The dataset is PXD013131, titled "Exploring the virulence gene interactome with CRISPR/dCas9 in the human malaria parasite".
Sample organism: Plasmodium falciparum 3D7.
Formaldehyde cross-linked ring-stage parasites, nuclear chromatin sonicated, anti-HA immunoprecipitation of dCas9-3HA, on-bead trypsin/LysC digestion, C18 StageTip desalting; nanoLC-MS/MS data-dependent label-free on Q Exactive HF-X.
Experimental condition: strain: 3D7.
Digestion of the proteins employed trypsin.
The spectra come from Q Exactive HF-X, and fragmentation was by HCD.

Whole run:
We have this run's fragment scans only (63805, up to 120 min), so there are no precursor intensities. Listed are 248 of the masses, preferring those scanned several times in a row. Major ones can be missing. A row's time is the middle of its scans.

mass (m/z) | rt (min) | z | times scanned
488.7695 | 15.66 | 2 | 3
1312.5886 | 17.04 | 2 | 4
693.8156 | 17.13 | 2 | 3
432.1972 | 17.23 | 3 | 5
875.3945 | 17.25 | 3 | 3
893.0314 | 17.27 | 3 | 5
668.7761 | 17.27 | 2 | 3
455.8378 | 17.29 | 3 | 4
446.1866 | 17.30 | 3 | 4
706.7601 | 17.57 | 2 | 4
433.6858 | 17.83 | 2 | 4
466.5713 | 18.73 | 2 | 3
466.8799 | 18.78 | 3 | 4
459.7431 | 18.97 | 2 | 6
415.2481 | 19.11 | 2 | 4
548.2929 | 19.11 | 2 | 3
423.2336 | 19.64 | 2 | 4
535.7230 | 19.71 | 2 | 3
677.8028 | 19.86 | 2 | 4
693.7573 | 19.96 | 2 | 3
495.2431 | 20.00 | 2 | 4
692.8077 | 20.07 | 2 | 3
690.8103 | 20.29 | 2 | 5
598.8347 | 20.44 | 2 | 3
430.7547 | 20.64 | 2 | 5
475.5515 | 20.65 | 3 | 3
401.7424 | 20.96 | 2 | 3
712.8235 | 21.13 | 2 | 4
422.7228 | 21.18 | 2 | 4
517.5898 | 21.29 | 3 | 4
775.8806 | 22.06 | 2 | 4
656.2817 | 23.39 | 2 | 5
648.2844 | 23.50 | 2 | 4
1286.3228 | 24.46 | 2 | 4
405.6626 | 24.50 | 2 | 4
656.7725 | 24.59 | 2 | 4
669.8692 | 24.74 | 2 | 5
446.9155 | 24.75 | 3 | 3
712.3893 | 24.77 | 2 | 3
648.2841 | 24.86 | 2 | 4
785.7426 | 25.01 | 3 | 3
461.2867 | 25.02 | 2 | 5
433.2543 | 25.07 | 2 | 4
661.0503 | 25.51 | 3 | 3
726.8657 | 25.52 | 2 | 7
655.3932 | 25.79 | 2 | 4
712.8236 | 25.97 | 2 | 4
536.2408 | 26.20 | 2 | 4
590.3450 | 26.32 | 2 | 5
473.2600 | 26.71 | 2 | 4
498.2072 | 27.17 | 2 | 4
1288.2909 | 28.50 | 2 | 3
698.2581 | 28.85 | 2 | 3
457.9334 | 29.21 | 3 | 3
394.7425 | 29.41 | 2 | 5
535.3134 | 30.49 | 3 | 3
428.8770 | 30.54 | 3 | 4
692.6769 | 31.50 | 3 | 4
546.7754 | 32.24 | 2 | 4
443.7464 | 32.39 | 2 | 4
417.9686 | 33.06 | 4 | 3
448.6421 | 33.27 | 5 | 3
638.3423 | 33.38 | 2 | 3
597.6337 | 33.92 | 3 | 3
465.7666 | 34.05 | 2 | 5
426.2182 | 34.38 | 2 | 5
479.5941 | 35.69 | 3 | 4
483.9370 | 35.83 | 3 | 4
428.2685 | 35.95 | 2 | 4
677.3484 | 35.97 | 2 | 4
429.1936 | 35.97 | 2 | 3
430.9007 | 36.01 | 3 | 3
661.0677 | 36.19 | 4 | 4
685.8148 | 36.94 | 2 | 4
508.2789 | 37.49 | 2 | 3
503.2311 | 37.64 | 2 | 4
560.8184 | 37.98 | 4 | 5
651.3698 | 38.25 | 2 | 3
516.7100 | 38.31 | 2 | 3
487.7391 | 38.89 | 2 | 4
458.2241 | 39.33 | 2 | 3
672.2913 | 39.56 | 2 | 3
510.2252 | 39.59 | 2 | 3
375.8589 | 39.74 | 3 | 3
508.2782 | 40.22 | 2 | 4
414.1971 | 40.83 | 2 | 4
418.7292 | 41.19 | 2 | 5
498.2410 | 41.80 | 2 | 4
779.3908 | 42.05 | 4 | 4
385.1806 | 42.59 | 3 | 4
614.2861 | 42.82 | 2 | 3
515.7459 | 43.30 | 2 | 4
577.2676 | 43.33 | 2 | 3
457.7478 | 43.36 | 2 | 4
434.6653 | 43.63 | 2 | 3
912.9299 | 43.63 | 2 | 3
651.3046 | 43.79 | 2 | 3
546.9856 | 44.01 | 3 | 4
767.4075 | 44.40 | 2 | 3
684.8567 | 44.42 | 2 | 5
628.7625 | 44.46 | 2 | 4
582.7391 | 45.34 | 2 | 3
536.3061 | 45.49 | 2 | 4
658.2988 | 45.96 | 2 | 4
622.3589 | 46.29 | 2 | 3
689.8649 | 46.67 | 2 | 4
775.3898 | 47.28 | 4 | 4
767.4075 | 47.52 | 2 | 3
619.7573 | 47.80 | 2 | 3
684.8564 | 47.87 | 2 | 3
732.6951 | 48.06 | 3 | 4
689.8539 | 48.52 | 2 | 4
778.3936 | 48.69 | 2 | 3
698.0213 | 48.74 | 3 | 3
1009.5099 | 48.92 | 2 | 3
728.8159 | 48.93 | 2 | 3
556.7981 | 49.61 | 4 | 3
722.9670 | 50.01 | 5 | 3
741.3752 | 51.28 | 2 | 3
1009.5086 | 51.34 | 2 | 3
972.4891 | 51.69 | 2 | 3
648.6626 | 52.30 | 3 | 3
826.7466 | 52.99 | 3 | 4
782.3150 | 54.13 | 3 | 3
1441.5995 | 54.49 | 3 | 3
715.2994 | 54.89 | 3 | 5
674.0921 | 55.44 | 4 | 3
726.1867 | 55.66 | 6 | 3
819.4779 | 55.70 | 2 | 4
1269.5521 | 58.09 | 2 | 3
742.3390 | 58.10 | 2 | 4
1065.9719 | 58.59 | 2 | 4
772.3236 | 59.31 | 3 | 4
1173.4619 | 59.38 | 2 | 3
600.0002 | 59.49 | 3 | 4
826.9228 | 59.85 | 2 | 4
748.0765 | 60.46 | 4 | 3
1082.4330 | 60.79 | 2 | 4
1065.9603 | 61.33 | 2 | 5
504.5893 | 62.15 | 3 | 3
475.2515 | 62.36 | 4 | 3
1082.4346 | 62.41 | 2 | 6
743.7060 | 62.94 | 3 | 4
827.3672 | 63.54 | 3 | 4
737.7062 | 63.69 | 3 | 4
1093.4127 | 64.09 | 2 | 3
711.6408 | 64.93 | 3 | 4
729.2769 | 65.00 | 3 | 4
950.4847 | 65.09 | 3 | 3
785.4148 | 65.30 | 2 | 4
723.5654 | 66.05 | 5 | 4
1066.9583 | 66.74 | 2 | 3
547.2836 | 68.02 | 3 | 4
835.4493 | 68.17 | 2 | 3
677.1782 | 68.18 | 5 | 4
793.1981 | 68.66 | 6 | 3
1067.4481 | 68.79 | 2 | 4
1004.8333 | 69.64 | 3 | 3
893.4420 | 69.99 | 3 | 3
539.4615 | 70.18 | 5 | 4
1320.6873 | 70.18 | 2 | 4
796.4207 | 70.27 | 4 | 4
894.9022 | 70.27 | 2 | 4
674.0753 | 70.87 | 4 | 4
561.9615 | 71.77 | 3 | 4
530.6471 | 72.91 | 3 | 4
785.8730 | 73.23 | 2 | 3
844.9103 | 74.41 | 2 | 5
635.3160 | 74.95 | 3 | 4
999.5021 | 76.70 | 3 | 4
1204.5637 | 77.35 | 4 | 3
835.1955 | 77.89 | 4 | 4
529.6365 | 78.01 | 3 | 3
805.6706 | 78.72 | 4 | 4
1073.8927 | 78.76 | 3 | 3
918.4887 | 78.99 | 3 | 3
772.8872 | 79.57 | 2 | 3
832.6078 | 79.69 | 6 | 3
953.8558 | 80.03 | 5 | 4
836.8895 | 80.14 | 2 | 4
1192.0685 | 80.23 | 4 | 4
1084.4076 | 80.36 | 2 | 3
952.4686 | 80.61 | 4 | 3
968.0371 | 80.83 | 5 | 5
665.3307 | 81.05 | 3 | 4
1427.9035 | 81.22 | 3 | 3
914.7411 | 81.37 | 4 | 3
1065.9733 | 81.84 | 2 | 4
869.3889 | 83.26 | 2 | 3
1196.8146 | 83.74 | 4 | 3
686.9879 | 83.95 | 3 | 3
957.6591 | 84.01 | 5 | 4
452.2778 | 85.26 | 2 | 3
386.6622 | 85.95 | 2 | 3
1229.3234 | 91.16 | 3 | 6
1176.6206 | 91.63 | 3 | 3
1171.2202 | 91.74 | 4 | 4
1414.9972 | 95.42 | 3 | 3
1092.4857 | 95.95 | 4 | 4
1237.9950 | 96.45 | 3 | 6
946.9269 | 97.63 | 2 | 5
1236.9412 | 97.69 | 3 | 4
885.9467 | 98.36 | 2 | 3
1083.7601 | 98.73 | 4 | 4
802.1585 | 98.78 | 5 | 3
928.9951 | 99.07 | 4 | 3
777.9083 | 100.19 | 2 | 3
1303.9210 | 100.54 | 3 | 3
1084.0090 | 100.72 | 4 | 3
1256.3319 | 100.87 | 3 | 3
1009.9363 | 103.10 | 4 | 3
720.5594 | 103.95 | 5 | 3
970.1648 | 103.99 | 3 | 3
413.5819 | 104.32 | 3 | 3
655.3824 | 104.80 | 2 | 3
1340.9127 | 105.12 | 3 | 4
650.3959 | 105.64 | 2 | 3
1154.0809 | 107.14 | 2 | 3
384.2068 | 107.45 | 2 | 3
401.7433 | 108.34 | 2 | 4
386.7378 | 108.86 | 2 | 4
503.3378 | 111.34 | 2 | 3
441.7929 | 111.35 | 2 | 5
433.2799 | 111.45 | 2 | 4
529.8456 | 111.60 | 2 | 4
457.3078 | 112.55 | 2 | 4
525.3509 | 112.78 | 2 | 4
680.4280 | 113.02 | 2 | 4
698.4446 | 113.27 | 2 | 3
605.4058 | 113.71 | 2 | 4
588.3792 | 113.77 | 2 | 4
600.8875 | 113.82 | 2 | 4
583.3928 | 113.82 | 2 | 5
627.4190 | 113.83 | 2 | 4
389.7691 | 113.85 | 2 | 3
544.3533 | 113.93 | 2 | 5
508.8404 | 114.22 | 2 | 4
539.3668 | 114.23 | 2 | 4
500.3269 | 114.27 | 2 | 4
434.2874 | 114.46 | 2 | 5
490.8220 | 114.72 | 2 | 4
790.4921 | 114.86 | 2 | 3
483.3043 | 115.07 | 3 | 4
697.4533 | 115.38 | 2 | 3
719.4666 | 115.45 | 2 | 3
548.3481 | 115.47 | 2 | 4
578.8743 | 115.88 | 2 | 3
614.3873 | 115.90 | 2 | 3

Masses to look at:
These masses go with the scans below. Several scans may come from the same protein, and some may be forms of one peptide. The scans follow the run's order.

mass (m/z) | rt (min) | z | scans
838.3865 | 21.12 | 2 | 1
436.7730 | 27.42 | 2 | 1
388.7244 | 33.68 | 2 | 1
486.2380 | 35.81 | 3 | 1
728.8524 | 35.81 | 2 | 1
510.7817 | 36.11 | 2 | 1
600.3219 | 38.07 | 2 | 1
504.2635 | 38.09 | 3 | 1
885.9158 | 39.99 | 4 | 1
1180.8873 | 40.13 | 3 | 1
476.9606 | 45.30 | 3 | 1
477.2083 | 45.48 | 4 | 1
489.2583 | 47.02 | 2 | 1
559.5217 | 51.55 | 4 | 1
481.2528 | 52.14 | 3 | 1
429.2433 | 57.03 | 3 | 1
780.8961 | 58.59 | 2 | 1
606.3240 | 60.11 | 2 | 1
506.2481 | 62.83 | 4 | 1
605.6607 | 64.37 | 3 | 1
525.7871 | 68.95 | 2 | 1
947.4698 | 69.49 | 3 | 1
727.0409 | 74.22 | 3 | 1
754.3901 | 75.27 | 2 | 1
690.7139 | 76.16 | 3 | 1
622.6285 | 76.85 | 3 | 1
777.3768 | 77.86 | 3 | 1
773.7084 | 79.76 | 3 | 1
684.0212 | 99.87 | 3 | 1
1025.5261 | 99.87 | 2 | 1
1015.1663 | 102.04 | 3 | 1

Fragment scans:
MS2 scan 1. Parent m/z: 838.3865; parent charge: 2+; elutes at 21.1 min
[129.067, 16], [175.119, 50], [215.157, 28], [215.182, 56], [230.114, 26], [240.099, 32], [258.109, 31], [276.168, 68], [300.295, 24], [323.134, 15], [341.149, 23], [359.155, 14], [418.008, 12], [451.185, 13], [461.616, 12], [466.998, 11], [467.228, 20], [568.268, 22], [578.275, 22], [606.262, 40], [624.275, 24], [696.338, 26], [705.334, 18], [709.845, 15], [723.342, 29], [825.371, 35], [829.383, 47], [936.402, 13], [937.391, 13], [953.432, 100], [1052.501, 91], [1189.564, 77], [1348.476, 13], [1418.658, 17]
Peptide call: EQTQHVQEQTYER
Certainty: 99%
Next best: n/a
Identified fragments:
y1: 175.119
y3: 467.228
y4: 568.268
y5: 696.338
y6: 825.371
y7: 953.432
y8: 1052.501
y9: 1189.564
y11: 1418.658
y11 2+: 709.845
b2: 258.109
b3: 359.155
b5: 624.275
b6: 723.342
y7-NH3: 936.402
b2-H2O: 240.099
b3-H2O: 341.149
b5-H2O: 606.262
b6-H2O: 705.334
a2: 230.114
prec-H2O 2+: 829.383

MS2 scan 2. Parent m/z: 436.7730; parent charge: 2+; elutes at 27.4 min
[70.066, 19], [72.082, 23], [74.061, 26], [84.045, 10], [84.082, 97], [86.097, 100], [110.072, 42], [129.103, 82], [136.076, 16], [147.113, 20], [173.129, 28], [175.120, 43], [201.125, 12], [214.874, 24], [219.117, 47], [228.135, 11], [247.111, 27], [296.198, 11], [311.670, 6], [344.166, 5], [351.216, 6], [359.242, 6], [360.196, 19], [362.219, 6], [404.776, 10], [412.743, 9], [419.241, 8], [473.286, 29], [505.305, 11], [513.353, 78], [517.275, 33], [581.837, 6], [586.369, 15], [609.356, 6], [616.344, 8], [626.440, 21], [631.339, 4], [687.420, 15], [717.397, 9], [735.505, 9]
Peptide call: M[Oxidation]VIPLKR
Certainty: 75%
Next best: n/a
Identified fragments:
y1: 175.120
y4: 513.353
y5: 626.440
b2: 247.111
b3: 360.196
b3-CH4SO: 296.198
a2: 219.117
prec-CH4SO 2+: 404.776
immonium P: 70.066
immonium V: 72.082
immonium K-NH3: 84.082
immonium L/I: 86.097
Probably mixed in: KLNEHTINALR/3 at m/z 436.92, with y3 359.242, y4 473.286, y5 586.369, y6 687.420

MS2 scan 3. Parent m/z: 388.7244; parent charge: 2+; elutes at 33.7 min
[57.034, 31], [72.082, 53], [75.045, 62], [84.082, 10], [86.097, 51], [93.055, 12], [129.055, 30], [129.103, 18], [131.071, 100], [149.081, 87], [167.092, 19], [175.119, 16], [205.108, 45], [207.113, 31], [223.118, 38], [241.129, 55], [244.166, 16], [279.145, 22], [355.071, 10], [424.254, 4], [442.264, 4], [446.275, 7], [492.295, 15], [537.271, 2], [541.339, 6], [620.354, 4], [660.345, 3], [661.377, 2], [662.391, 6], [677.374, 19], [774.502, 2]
Peptide call: VGQFLGR
Certainty: 50%
Next best: VGQFIGR (50%)
I/L variants: identical fragment masses.
Identified fragments (best match):
y1: 175.119
y4: 492.295
y5: 620.354
y6: 677.374
y6-NH3: 660.345
a2: 129.103
immonium V: 72.082
immonium L/I: 86.097

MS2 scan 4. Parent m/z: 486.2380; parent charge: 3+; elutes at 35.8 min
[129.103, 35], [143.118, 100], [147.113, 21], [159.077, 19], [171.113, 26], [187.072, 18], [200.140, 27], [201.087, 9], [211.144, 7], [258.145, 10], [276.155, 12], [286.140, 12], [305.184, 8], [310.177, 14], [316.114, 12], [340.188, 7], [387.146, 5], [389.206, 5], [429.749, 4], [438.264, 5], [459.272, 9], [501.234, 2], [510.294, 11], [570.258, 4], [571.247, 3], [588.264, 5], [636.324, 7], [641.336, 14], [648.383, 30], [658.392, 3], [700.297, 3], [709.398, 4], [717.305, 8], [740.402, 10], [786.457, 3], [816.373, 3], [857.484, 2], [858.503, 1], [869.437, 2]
Peptide call: KEENSEVMSLYK
Certainty: 99%
Next best: n/a
Identified fragments:
y1: 147.113
y2: 310.177
y4: 510.294
y5: 641.336
y6: 740.402
b2: 258.145
b4: 501.234
b5: 588.264
b6: 717.305
b7: 816.373
y1-H2O: 129.103
b5-H2O: 570.258

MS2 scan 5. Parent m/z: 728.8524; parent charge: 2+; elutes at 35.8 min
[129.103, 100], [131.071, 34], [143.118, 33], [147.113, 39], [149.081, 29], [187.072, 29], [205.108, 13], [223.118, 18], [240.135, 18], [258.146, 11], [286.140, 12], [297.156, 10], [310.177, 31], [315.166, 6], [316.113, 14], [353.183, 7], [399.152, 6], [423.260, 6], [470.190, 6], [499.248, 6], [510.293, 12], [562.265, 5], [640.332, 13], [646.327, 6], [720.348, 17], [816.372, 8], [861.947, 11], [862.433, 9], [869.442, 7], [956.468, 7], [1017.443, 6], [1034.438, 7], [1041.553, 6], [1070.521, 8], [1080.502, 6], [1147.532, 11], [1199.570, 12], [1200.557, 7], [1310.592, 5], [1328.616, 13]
The same neutral mass as scan 4, in a different charge state and at about the same time. Shared peaks include that scan's b2, b7, y1, y2 and y4.
Peptide call: KEENSEVMSLYK
Certainty: 99%
Next best: n/a
Identified fragments:
y1: 147.113
y2: 310.177
y3: 423.260
y4: 510.293
y7: 869.442
y8: 956.468
y9: 1070.521
y10: 1199.570
y11: 1328.616
b2: 258.146
b7: 816.372
b9: 1034.438
b10: 1147.532
b11: 1310.592
y1-H2O: 129.103
b2-H2O: 240.135
prec-NH3 2+: 720.348

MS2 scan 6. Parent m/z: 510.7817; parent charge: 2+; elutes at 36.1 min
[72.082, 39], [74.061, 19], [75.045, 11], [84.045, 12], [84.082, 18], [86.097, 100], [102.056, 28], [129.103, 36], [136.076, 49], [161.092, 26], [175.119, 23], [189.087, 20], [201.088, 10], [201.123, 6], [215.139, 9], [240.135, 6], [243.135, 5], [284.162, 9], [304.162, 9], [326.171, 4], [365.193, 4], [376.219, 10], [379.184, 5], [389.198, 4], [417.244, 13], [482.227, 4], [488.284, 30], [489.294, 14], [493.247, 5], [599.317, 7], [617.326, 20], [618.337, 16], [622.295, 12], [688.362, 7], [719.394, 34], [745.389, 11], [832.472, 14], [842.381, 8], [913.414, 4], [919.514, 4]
Peptide call: TSITELTQK
Certainty: 99%
Next best: n/a
Identified fragments:
y3: 376.219
y4: 489.294
y5: 618.337
y6: 719.394
y7: 832.472
y8: 919.514
b2: 189.087
y1-H2O: 129.103
b3-H2O: 284.162
a1: 74.061
a2: 161.092
internal-SI: 201.123
internal-IT: 215.139
internal-EL: 243.135
immonium E-H2O: 84.045
immonium K-NH3: 84.082
immonium L/I: 86.097
immonium E: 102.056
Probably mixed in: VGGHAAEYGAEALER/3 at m/z 510.58, with y1 175.119, y2 304.162, y3 417.244, y4 488.284, y5 617.326, b7 622.295, y6 688.362, y7 745.389, b9 842.381, b10 913.414

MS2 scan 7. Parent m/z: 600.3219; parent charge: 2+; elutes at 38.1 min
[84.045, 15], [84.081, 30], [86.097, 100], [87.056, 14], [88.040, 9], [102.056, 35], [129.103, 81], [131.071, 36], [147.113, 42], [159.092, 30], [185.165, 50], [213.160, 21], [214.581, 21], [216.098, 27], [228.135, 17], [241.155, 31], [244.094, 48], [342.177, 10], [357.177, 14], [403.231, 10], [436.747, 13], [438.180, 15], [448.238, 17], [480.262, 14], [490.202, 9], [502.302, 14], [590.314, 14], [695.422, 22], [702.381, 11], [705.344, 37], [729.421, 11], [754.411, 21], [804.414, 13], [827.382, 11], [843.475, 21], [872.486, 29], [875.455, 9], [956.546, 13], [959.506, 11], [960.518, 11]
Peptide call: NEINNLVQQK
Certainty: 99%
Next best: n/a
Identified fragments:
y1: 147.113
y3: 403.231
y4: 502.302
y6: 729.421
y7: 843.475
y8: 956.546
b2: 244.094
b3: 357.177
y1-H2O: 129.103
a1: 87.056
a2: 216.098
internal-INN: 342.177
immonium E-H2O: 84.045
immonium K-NH3: 84.081
immonium L/I: 86.097
immonium E: 102.056

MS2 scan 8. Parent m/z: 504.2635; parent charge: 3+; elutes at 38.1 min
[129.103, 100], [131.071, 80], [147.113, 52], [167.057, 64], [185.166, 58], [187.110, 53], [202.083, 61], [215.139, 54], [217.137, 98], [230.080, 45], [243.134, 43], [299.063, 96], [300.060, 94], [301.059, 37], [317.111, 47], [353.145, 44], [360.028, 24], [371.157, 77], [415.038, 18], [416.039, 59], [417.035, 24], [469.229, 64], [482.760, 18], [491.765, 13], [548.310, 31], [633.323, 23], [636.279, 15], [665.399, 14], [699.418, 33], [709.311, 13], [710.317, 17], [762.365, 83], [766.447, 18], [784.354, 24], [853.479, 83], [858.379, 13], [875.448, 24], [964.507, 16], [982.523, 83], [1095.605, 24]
Peptide call: SNDVIESTNYLKK
Certainty: 99%
Next best: n/a
Identified fragments:
y1: 147.113
y5: 665.399
y6: 766.447
y7: 853.479
y8: 982.523
y8 2+: 491.765
y9: 1095.605
y9 2+: 548.310
b2: 202.083
b3: 317.111
y1-H2O: 129.103
y8-H2O: 964.507
y8-H2O 2+: 482.760

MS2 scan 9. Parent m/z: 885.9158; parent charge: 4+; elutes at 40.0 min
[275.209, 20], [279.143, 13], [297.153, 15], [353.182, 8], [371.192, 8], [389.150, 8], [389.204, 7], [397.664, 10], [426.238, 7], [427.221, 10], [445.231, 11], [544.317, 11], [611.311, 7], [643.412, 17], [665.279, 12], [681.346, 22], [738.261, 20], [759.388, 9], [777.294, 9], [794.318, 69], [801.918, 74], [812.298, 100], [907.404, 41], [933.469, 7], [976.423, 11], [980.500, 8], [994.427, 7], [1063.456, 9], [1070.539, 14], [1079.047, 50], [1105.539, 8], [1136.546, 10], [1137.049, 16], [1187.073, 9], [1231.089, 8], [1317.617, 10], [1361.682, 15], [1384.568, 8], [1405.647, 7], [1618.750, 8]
Peptide call: NAHNNNEISSSTDPTNIINVNDKDNENSVDKK
Certainty: 90%
Next best: n/a
Identified fragments:
y2: 275.209
y8: 933.469
y12: 1405.647
y14: 1618.750
y19 2+: 1079.047
y20 2+: 1136.546
y21 2+: 1187.073
y24 2+: 1317.617
b6: 665.279
b7: 794.318
b7 2+: 397.664
b8: 907.404
b9: 994.427
b13: 1384.568
y19-NH3 2+: 1070.539
b7-NH3: 777.294
b7-NH3 2+: 389.150
b9-H2O: 976.423
b10-H2O: 1063.456
y20 2+ 13C: 1137.049

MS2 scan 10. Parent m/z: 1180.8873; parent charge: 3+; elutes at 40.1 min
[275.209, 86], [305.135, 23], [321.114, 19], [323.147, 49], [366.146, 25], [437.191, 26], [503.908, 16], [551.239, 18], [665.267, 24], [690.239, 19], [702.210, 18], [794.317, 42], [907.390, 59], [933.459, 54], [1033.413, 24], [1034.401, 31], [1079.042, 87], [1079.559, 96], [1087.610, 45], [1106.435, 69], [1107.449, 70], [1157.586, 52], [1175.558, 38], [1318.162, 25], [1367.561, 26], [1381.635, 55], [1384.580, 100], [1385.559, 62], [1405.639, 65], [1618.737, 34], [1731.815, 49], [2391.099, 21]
The same neutral mass as scan 9, at another charge and at about the same time. The peaks in common include that scan's b7, b8, b13, y2, y8, y12, y14 and y19 2+.
Peptide call: NAHNNNEISSSTDPTNIINVNDKDNENSVDKK
Certainty: 90%
Next best: n/a
Identified fragments:
y2: 275.209
y8: 933.459
y12: 1405.639
y14: 1618.737
y19 2+: 1079.042
b3: 323.147
b4: 437.191
b5: 551.239
b6: 665.267
b7: 794.317
b8: 907.390
b13: 1384.580
b3-H2O: 305.135
b13-NH3: 1367.561

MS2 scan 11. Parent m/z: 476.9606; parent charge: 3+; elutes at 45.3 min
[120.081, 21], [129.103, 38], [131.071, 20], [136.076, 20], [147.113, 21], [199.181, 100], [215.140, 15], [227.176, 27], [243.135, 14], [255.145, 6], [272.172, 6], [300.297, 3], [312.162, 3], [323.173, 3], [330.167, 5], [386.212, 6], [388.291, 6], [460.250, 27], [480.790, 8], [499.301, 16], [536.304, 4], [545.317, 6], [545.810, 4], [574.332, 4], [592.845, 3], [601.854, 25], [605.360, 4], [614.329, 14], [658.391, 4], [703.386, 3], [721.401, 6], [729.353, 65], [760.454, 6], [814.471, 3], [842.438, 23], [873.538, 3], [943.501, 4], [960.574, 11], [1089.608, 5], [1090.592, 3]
Peptide call: LILESLEKDKLK
Certainty: 99%
Next best: n/a
Identified fragments:
y1: 147.113
y3: 388.291
y6: 760.454
y7: 873.538
y8: 960.574
y8 2+: 480.790
y9: 1089.608
y9 2+: 545.317
y10 2+: 601.854
y11 2+: 658.391
b2: 227.176
y1-H2O: 129.103
y9-H2O 2+: 536.304
y10-H2O 2+: 592.845
a2: 199.181
internal-LE-CO: 215.140
internal-LE: 243.135
internal-LES: 330.167

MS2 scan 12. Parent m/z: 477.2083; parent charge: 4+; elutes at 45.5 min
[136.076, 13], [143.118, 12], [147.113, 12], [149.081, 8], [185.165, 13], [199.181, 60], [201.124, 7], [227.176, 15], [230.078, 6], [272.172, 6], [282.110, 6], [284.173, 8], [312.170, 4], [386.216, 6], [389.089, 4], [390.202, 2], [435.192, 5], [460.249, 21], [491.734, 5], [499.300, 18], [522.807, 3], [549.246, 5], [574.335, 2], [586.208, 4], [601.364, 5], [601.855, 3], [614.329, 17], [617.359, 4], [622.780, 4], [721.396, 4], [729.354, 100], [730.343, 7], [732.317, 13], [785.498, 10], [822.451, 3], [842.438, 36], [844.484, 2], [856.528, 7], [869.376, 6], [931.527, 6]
Peptide call: TTQDTDFDLHGMMEHK
Certainty: 90%
Next best: n/a
Identified fragments:
y1: 147.113
y2: 284.173
y6: 732.317
y7: 869.376
y7 2+: 435.192
y8 2+: 491.734
y9 2+: 549.246
y10 2+: 622.780

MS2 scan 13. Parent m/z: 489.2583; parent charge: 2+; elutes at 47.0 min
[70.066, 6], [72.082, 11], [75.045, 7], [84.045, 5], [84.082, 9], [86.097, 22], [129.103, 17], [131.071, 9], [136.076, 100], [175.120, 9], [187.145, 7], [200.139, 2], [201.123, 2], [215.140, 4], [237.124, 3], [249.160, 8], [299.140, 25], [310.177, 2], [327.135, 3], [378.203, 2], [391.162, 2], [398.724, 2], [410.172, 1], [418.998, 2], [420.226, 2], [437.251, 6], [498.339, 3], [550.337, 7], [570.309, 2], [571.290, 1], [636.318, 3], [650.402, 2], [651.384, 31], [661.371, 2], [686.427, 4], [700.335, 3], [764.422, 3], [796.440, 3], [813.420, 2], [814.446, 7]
Peptide call: YYTLYVR
Certainty: 99%
Next best: n/a
Identified fragments:
y1: 175.120
y3: 437.251
y4: 550.337
y5: 651.384
y6: 814.446
b2: 327.135
y3-NH3: 420.226
y6-H2O: 796.440
y6-H2O 2+: 398.724
b3-H2O: 410.172
a2: 299.140
internal-TL-CO: 187.145
internal-TL: 215.140
internal-YTL: 378.203
immonium V: 72.082
immonium L/I: 86.097
immonium Y: 136.076

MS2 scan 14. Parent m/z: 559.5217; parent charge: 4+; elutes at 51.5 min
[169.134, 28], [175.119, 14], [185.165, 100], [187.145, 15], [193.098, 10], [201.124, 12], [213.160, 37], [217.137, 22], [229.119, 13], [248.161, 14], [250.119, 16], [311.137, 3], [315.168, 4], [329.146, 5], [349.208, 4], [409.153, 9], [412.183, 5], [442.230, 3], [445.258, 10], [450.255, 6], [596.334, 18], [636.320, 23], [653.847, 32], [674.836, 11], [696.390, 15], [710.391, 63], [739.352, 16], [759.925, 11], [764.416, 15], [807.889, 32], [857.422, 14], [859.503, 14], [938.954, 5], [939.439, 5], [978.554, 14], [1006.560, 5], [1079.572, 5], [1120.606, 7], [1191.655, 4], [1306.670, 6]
Peptide call: IMNYVHETNEDIMSNLRR
Certainty: 90%
Next best: n/a
Identified fragments:
y1: 175.119
y7 2+: 445.258
y11 2+: 674.836
y12 2+: 739.352
y13 2+: 807.889
y14 2+: 857.422
y15 2+: 938.954
a2: 217.137

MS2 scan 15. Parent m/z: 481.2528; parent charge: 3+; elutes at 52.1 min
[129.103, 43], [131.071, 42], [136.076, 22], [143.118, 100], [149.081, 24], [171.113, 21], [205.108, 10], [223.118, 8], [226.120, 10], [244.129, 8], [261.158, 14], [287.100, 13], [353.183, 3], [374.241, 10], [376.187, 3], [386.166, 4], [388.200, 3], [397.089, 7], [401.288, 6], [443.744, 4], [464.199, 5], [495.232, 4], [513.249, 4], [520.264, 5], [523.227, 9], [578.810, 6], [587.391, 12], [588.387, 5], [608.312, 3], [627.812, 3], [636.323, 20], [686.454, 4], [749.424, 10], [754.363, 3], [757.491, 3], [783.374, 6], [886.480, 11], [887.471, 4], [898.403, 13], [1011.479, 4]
Peptide call: AVDGNVHLFDINK
Certainty: 99%
Next best: n/a
Identified fragments:
y2: 261.158
y3: 374.241
y6: 749.424
y7: 886.480
y7 2+: 443.744
y10 2+: 578.810
b2: 171.113
y1-H2O: 129.103
y2-NH3: 244.129
y11-NH3 2+: 627.812
a2: 143.118
internal-DGN: 287.100
internal-LFD: 376.187
internal-VDGN: 386.166
internal-HLFD: 513.249

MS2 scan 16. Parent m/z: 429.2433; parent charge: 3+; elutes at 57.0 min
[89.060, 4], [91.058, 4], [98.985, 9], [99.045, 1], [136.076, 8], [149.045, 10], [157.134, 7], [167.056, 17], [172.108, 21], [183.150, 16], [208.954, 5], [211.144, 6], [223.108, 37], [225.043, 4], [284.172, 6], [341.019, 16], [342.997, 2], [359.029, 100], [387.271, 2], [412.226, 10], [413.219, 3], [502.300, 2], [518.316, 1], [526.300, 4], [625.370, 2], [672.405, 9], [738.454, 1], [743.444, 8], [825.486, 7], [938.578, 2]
Peptide call: SYPLSLVLEHK
Certainty: 99%
Next best: n/a
Identified fragments:
y2: 284.172
y3: 413.219
y4: 526.300
y5: 625.370
y6: 738.454
y7: 825.486
y8: 938.578
y9 2+: 518.316
a2: 223.108
immonium Y: 136.076

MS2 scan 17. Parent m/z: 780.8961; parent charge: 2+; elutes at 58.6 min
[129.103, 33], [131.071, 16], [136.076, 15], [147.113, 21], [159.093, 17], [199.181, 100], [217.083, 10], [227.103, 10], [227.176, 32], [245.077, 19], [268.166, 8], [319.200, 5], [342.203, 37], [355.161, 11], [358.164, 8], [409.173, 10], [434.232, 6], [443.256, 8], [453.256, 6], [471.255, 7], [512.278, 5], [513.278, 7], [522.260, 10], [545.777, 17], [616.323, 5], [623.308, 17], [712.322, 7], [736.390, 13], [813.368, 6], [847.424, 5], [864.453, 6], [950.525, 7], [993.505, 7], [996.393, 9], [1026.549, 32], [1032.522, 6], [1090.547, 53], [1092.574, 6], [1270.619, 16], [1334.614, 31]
Peptide call: LIDEPEQLTLM[Oxidation]DK
Certainty: 99%
Next best: n/a
Identified fragments:
y1: 147.113
y3: 409.173
y4: 522.260
y5: 623.308
y6: 736.390
y7: 864.453
y9: 1090.547
y9 2+: 545.777
y11: 1334.614
b2: 227.176
b3: 342.203
y1-H2O: 129.103
y7-NH3: 847.424
y9-CH4SO: 1026.549
y11-CH4SO: 1270.619
a2: 199.181
internal-DE-CO: 217.083
internal-EP: 227.103
internal-DE: 245.077
internal-PEQ: 355.161
internal-IDE: 358.164

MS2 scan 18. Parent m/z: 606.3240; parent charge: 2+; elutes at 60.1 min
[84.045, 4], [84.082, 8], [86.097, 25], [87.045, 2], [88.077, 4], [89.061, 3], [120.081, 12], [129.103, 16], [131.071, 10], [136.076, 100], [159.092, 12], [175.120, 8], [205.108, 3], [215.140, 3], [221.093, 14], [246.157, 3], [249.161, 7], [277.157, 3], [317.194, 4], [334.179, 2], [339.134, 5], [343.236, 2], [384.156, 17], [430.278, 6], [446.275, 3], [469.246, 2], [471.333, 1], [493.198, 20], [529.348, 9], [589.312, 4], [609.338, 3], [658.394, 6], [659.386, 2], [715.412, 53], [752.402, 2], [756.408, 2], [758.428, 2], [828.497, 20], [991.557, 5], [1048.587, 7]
Peptide call: YGYLGEVIAAR
Certainty: 99%
Next best: n/a
Identified fragments:
y1: 175.120
y2: 246.157
y3: 317.194
y4: 430.278
y5: 529.348
y6: 658.394
y7: 715.412
y8: 828.497
y9: 991.557
y10: 1048.587
b2: 221.093
b3: 384.156
internal-YL-CO: 249.161
internal-YL: 277.157
internal-GYL: 334.179
immonium E-H2O: 84.045
immonium L/I: 86.097
immonium Y: 136.076

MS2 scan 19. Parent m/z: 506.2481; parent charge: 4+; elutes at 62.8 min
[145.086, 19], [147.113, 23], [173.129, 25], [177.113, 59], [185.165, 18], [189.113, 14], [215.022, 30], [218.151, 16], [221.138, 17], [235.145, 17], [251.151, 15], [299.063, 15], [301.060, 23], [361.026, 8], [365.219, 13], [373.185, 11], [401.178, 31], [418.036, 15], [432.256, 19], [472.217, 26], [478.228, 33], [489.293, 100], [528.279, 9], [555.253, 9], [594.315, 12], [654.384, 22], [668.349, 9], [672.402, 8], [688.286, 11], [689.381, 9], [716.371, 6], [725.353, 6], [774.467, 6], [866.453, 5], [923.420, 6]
Peptide call: RDEATDFERFQVYFAK
Certainty: 99%
Next best: n/a
Identified fragments:
y1: 147.113
y2: 218.151
y3: 365.219
y4: 528.279
y9 2+: 594.315
y11 2+: 725.353
b3: 401.178
b4: 472.217
b6: 688.286
b5-H2O: 555.253
a3: 373.185

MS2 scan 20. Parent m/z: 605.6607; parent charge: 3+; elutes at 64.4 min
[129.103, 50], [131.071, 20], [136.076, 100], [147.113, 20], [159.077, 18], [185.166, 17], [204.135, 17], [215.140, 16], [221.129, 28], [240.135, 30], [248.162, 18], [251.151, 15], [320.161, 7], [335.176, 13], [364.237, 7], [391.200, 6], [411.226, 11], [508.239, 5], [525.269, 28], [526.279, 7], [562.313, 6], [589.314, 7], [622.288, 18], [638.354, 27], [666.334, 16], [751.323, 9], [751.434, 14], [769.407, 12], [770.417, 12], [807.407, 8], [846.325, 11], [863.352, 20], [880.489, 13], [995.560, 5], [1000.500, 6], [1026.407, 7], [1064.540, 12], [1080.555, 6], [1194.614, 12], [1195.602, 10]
Peptide call: GTVLLHNAEELINYTK
Certainty: 99%
Next best: n/a
Identified fragments:
y1: 147.113
y2: 248.162
y3: 411.226
y4: 525.269
y5: 638.354
y6: 751.434
y7: 880.489
y9: 1080.555
y10: 1194.614
y11 2+: 666.334
b2: 159.077
b10: 1064.540
b11 2+: 589.314
y1-H2O: 129.103
y4-NH3: 508.239
y13-H2O 2+: 770.417
b3-H2O: 240.135
internal-LH: 251.151
internal-LLH: 364.237
internal-INY: 391.200
immonium Y: 136.076

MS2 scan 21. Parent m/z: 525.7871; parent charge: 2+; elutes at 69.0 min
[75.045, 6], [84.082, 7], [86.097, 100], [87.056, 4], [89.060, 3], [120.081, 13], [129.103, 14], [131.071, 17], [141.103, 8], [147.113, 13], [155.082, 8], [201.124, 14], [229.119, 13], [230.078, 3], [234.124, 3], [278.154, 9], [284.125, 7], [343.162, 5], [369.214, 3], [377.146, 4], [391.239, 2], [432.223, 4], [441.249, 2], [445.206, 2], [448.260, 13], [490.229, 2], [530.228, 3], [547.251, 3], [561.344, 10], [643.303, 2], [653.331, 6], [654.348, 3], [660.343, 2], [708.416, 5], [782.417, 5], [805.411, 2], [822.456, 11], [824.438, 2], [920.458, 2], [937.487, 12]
Peptide call: IDNFLGIMK
Certainty: 99%
Next best: n/a
Identified fragments:
y1: 147.113
y2: 278.154
y3: 391.239
y4: 448.260
y5: 561.344
y6: 708.416
y7: 822.456
y8: 937.487
b2: 229.119
b3: 343.162
b4: 490.229
b6: 660.343
y1-H2O: 129.103
y8-NH3: 920.458
a2: 201.124
internal-DN: 230.078
internal-DNF: 377.146
internal-NFLG: 432.223
immonium K-NH3: 84.082
immonium L/I: 86.097
immonium N: 87.056
immonium F: 120.081

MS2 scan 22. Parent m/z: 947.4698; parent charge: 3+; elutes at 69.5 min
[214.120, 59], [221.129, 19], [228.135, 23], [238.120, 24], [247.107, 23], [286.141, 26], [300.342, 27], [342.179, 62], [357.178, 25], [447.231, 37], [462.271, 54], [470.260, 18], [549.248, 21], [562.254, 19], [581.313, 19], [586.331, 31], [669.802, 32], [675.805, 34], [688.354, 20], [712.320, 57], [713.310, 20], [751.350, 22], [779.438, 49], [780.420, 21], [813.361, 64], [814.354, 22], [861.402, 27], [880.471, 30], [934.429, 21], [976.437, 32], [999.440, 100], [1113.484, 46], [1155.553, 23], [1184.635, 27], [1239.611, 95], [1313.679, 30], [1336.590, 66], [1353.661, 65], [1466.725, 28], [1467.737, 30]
Peptide call: NVQVDNTYVNNLINPNDNVTHPFAK
Certainty: 90%
Next best: n/a
Identified fragments:
y4: 462.271
y11: 1239.611
y12: 1353.661
y13: 1466.725
b2: 214.120
b3: 342.179
b8: 934.429
y13 13C: 1467.737

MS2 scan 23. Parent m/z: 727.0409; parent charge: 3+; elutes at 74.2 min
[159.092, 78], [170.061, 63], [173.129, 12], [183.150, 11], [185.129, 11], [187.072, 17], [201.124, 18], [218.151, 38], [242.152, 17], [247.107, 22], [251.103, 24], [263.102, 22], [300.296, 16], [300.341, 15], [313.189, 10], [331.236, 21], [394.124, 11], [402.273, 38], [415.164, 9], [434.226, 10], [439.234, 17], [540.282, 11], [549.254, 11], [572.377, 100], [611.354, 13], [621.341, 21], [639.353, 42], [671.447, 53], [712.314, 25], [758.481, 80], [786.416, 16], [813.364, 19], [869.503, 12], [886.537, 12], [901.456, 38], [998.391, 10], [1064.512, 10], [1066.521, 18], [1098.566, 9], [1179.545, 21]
Peptide call: KYFTVFDYDNQSVGIALAK
Certainty: 99%
Next best: n/a
Identified fragments:
y2: 218.151
y3: 331.236
y4: 402.273
y6: 572.377
y7: 671.447
y8: 758.481
y9: 886.537
b3: 439.234
b4: 540.282
b5: 639.353
b6: 786.416
b7: 901.456
b8: 1064.512
b9: 1179.545
y2-NH3: 201.124
y9-NH3: 869.503
b5-H2O: 621.341
a5: 611.354
internal-IA: 185.129
internal-GIA: 242.152
internal-FD: 263.102
internal-DYD: 394.124

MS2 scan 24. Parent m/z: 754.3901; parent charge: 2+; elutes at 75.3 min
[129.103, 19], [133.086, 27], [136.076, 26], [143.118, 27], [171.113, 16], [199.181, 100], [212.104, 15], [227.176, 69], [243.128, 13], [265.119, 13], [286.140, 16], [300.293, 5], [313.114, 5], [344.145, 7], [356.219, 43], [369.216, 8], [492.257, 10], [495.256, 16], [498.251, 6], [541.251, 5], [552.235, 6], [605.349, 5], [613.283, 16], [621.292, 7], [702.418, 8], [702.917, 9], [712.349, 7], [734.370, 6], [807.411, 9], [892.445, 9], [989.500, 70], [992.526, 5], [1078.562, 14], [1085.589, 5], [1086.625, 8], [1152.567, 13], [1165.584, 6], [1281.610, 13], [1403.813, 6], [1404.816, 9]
Peptide call: LIEYPSALEDVMK
Certainty: 99%
Next best: n/a
Identified fragments:
y4: 492.257
y5: 621.292
y6: 734.370
y8: 892.445
y9: 989.500
y9 2+: 495.256
y10: 1152.567
y11: 1281.610
b2: 227.176
b3: 356.219
y1-H2O: 129.103
a2: 199.181
internal-EDV: 344.145
internal-PSAL: 369.216
internal-PSALED: 613.283
immonium Y: 136.076

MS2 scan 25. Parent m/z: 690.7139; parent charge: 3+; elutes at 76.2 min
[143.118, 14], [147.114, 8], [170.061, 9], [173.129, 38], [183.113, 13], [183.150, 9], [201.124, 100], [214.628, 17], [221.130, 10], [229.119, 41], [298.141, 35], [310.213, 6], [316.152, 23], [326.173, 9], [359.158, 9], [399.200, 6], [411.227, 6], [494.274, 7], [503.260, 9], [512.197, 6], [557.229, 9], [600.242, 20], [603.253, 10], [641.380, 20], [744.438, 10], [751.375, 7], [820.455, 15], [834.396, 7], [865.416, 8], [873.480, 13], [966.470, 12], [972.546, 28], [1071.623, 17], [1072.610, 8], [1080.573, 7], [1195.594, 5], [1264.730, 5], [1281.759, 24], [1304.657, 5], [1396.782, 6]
Peptide call: DLSIGSVDPIVVELKNQNK via the M+2 peak
Certainty: 99%
Next best: n/a
Identified fragments:
y1: 147.114
y4: 503.260
y6: 744.438
y7: 873.480
y8: 972.546
y9: 1071.623
y11: 1281.759
y11 2+: 641.380
y12: 1396.782
y15 2+: 820.455
b2: 229.119
b3: 316.152
y11-NH3: 1264.730
b3-H2O: 298.141
b4-H2O: 411.227
a2: 201.124
internal-PIV: 310.213
internal-DPI: 326.173
internal-GSVD: 359.158

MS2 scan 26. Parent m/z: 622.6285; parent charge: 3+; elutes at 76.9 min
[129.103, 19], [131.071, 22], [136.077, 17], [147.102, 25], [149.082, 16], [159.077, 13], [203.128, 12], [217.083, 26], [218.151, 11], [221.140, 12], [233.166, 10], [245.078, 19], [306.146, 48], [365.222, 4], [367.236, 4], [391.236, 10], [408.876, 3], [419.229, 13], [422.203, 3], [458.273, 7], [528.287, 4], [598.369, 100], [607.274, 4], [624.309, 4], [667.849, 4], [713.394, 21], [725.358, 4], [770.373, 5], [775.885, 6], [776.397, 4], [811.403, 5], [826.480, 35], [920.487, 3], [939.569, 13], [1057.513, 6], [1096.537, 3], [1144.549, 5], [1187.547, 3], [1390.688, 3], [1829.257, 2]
Compared with scan 19, this peptide measures about 156.10 Da lighter. The peaks in common include scan 19's y2, y3, y4 and y11 2+. Moved by the same mass: scan 19's b3 to 245.078 (b2 here).
Peptide call: DEATDFERFQVYFAK
Certainty: 99%
Next best: n/a
Identified fragments:
y2: 218.151
y3: 365.222
y4: 528.287
y10 2+: 667.849
y11 2+: 725.358
y12 2+: 775.885
y13 2+: 811.403
b2: 245.078
y1-H2O: 129.103
a2: 217.083
immonium Y: 136.077

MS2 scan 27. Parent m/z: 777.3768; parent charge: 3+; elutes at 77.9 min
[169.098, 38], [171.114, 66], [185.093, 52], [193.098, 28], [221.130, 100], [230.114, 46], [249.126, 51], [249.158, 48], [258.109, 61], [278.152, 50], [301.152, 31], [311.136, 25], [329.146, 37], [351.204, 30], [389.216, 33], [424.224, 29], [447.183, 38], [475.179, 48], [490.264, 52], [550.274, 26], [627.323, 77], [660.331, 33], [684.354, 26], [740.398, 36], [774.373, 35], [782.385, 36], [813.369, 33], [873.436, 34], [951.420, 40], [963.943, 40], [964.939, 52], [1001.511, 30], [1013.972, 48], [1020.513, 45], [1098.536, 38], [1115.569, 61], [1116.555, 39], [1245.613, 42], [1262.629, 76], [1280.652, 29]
Peptide call: QEAYYLSNVFNNFIHTNQK
Certainty: 99%
Next best: n/a
Identified fragments:
y3: 389.216
y4: 490.264
y5: 627.323
y8: 1001.511
y9: 1115.569
y10: 1262.629
b2: 258.109
b3: 329.146
y9-NH3: 1098.536
y10-NH3: 1245.613
b3-H2O: 311.136
b4-NH3: 475.179
b8-H2O: 951.420
a2: 230.114
a3: 301.152

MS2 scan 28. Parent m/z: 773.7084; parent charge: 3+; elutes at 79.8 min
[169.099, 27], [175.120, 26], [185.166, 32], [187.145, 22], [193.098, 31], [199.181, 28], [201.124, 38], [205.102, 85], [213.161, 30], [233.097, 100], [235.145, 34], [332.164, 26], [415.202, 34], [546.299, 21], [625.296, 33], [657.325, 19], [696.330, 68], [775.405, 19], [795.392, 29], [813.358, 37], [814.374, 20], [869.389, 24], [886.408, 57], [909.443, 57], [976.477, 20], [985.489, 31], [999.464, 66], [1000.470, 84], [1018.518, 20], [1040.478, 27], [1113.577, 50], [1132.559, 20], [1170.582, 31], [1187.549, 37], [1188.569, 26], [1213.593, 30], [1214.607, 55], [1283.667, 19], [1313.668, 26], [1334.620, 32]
Peptide call: DDKISVNNVFFMNVANNYSK
Certainty: 90%
Next best: n/a
Identified fragments:
y5: 625.296
y6: 696.330
y7: 795.392
y8: 909.443
y9: 1040.478
y10: 1187.549
y11: 1334.620
b9: 985.489
b10: 1132.559
b8-NH3: 869.389

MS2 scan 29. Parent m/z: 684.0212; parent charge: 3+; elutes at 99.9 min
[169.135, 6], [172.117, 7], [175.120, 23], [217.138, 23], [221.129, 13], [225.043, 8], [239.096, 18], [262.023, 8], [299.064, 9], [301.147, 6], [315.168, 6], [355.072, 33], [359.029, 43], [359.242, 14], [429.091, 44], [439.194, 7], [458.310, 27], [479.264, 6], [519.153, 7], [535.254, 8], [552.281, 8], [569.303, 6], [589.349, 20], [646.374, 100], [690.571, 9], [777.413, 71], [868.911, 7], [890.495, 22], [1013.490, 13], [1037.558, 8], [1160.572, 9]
Peptide call: LNGGNIIDSEFLMGMVIAR
Certainty: 99%
Next best: n/a
Identified fragments:
y1: 175.120
y3: 359.242
y4: 458.310
y5: 589.349
y6: 646.374
y7: 777.413
y8: 890.495
y9: 1037.558
b6: 569.303
b10: 1013.490
b11: 1160.572
b5-NH3: 439.194
b6-NH3: 552.281

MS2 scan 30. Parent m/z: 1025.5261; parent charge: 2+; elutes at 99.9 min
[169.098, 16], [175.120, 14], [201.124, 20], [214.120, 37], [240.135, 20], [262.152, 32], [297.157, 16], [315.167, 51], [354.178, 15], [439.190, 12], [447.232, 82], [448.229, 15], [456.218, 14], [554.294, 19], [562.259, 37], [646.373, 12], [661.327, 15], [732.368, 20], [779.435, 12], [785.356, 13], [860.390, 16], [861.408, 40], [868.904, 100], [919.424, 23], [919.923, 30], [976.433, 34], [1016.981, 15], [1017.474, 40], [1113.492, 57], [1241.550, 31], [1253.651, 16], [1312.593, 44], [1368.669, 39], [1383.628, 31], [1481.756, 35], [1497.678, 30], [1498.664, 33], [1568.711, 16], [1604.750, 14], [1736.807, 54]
Peptide call: LNGGNIIDSEFLMGMVIAR
Certainty: 90%
Next best: n/a
Identified fragments:
y1: 175.120
y6: 646.373
y11: 1253.651
y12: 1368.669
y13: 1481.756
b5: 456.218

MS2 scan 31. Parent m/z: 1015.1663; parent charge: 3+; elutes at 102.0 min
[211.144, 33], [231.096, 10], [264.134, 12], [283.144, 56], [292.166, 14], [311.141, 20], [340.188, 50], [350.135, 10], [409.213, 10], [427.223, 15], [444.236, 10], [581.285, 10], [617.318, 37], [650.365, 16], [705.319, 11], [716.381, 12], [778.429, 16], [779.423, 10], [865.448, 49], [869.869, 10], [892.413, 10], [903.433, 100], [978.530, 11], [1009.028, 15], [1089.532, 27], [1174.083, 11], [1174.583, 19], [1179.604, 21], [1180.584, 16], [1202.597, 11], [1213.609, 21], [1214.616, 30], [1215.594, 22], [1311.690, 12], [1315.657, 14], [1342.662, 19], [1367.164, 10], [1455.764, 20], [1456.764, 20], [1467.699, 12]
Peptide call: YFSDAITNDPLDHVLYSNLSGAFASLGR
Certainty: 90%
Next best: n/a
Identified fragments:
y6: 650.365
y8: 778.429
y9: 865.448
y10: 978.530
y12: 1179.604
y13: 1342.662
y14: 1455.764
y19 2+: 1009.028
y22 2+: 1174.083
y26 2+: 1367.164
b2: 311.141
a2: 283.144
internal-FSD: 350.135
y22 2+ 13C: 1174.583
y14 13C: 1456.764

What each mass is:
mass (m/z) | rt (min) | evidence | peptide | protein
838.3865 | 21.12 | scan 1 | EQTQHVQEQTYER | CLAG3.1 (or a close relative)
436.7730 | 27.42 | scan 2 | M[Oxidation]VIPLKR (uncertain) | 60S ribosomal protein L14, putative (Q8ILE8), if the peptide is right
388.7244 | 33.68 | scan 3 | VGQFLGR (I or L uncertain) | CLAG3.1 (or a close relative)
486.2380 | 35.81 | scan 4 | KEENSEVMSLYK | Glutamic acid-rich protein GARP (Q9U0N1)
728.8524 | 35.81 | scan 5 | KEENSEVMSLYK | Glutamic acid-rich protein GARP (Q9U0N1)
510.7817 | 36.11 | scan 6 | TSITELTQK | GPI-anchored micronemal antigen (Q8IBB9)
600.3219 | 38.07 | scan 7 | NEINNLVQQK | Protein transport protein YIF1, putative (Q8IB40)
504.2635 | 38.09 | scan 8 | SNDVIESTNYLKK | DnaJ protein, putative (Q8I2W2)
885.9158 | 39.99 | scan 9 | NAHNNNEISSSTDPTNIINVNDKDNENSVDKK | Glutamic acid-rich protein GARP (Q9U0N1)
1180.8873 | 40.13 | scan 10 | NAHNNNEISSSTDPTNIINVNDKDNENSVDKK | Glutamic acid-rich protein GARP (Q9U0N1)
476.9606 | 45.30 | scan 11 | LILESLEKDKLK | CLAG3.1 (or a close relative)
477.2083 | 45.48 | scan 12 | TTQDTDFDLHGMMEHK | CLAG3.1 (or a close relative)
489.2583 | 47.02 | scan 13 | YYTLYVR | CLAG3.1 (or a close relative)
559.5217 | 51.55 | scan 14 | IMNYVHETNEDIMSNLRR | CLAG3.1
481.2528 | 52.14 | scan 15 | AVDGNVHLFDINK | Chromatin assembly factor 1 protein WD40 domain, putative (Q8I238)
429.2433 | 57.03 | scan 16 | SYPLSLVLEHK | CLAG3.1 (or a close relative)
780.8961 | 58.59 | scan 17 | LIDEPEQLTLM[Oxidation]DK | Glutamic acid-rich protein GARP (Q9U0N1)
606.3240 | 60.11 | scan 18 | YGYLGEVIAAR | CLAG3.1 (or a close relative)
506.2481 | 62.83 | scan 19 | RDEATDFERFQVYFAK | 60S ribosomal protein L14, putative (Q8ILE8)
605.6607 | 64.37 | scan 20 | GTVLLHNAEELINYTK | T-complex protein 1 subunit theta (O96220)
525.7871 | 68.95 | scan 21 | IDNFLGIMK | Myosin essential light chain ELC (Q8IJM4)
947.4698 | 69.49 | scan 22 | NVQVDNTYVNNLINPNDNVTHPFAK | Protein transport protein YIF1, putative (Q8IB40)
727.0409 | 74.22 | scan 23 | KYFTVFDYDNQSVGIALAK | PMII
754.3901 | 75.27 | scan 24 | LIEYPSALEDVMK | HOP
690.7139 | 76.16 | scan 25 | DLSIGSVDPIVVELKNQNK via the M+2 peak | PMII
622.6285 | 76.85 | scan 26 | DEATDFERFQVYFAK | 60S ribosomal protein L14, putative (Q8ILE8)
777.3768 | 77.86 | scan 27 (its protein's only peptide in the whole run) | QEAYYLSNVFNNFIHTNQK | NADH:ubiquinone reductase (non-electrogenic) (Q8I302) (rests on one peptide)
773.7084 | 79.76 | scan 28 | DDKISVNNVFFMNVANNYSK | CLAG3.1 (or a close relative)
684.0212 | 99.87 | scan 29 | LNGGNIIDSEFLMGMVIAR | T-complex protein 1 subunit theta (O96220)
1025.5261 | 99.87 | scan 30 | LNGGNIIDSEFLMGMVIAR | T-complex protein 1 subunit theta (O96220)
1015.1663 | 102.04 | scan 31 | YFSDAITNDPLDHVLYSNLSGAFASLGR | HOP

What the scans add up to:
- Scans 1, 3, 11, 12, 13, 14, 16, 18 and 28: 9 peptides of Cytoadherence-linked asexual protein 3.1 (CLAG3.1, O77310). These scans cover residues 78-89, 381-396, 653-659, 714-724, 921-940, 1079-1085, 1177-1189, 1279-1289 and 1296-1313 of its 1417 residues. 8 of the peptides could also come from a close relative.
- Scans 4, 5, 9, 10 and 17: 3 peptides of Glutamic acid-rich protein GARP (PF3D7_0113000, Q9U0N1). These scans cover residues 89-120, 164-175 and 485-497 of its 673 residues.
- Scans 7 and 22: 2 peptides of Protein transport protein YIF1, putative (PF3D7_0820500, Q8IB40). These scans cover residues 100-124 and 424-433 of its 852 residues.
- Scans 19 and 26: 2 peptides of 60S ribosomal protein L14, putative (PF3D7_1431700, Q8ILE8). These scans cover residues 120-135 of its 165 residues. Scan 2 may belong here too.
- Scans 20, 29 and 30: 2 peptides of T-complex protein 1 subunit theta (PF3D7_0214000, O96220). These scans cover residues 206-224 and 254-269 of its 542 residues.
- Scans 23 and 25: 2 peptides of Plasmepsin II (PMII, Q8I6V3). These scans cover residues 254-272 and 432-450 of its 453 residues.
- Scans 24 and 31: 2 peptides of Hsp70-Hsp90 organising protein (HOP, Q8ILC1). These scans cover residues 29-56 and 425-437 of its 564 residues.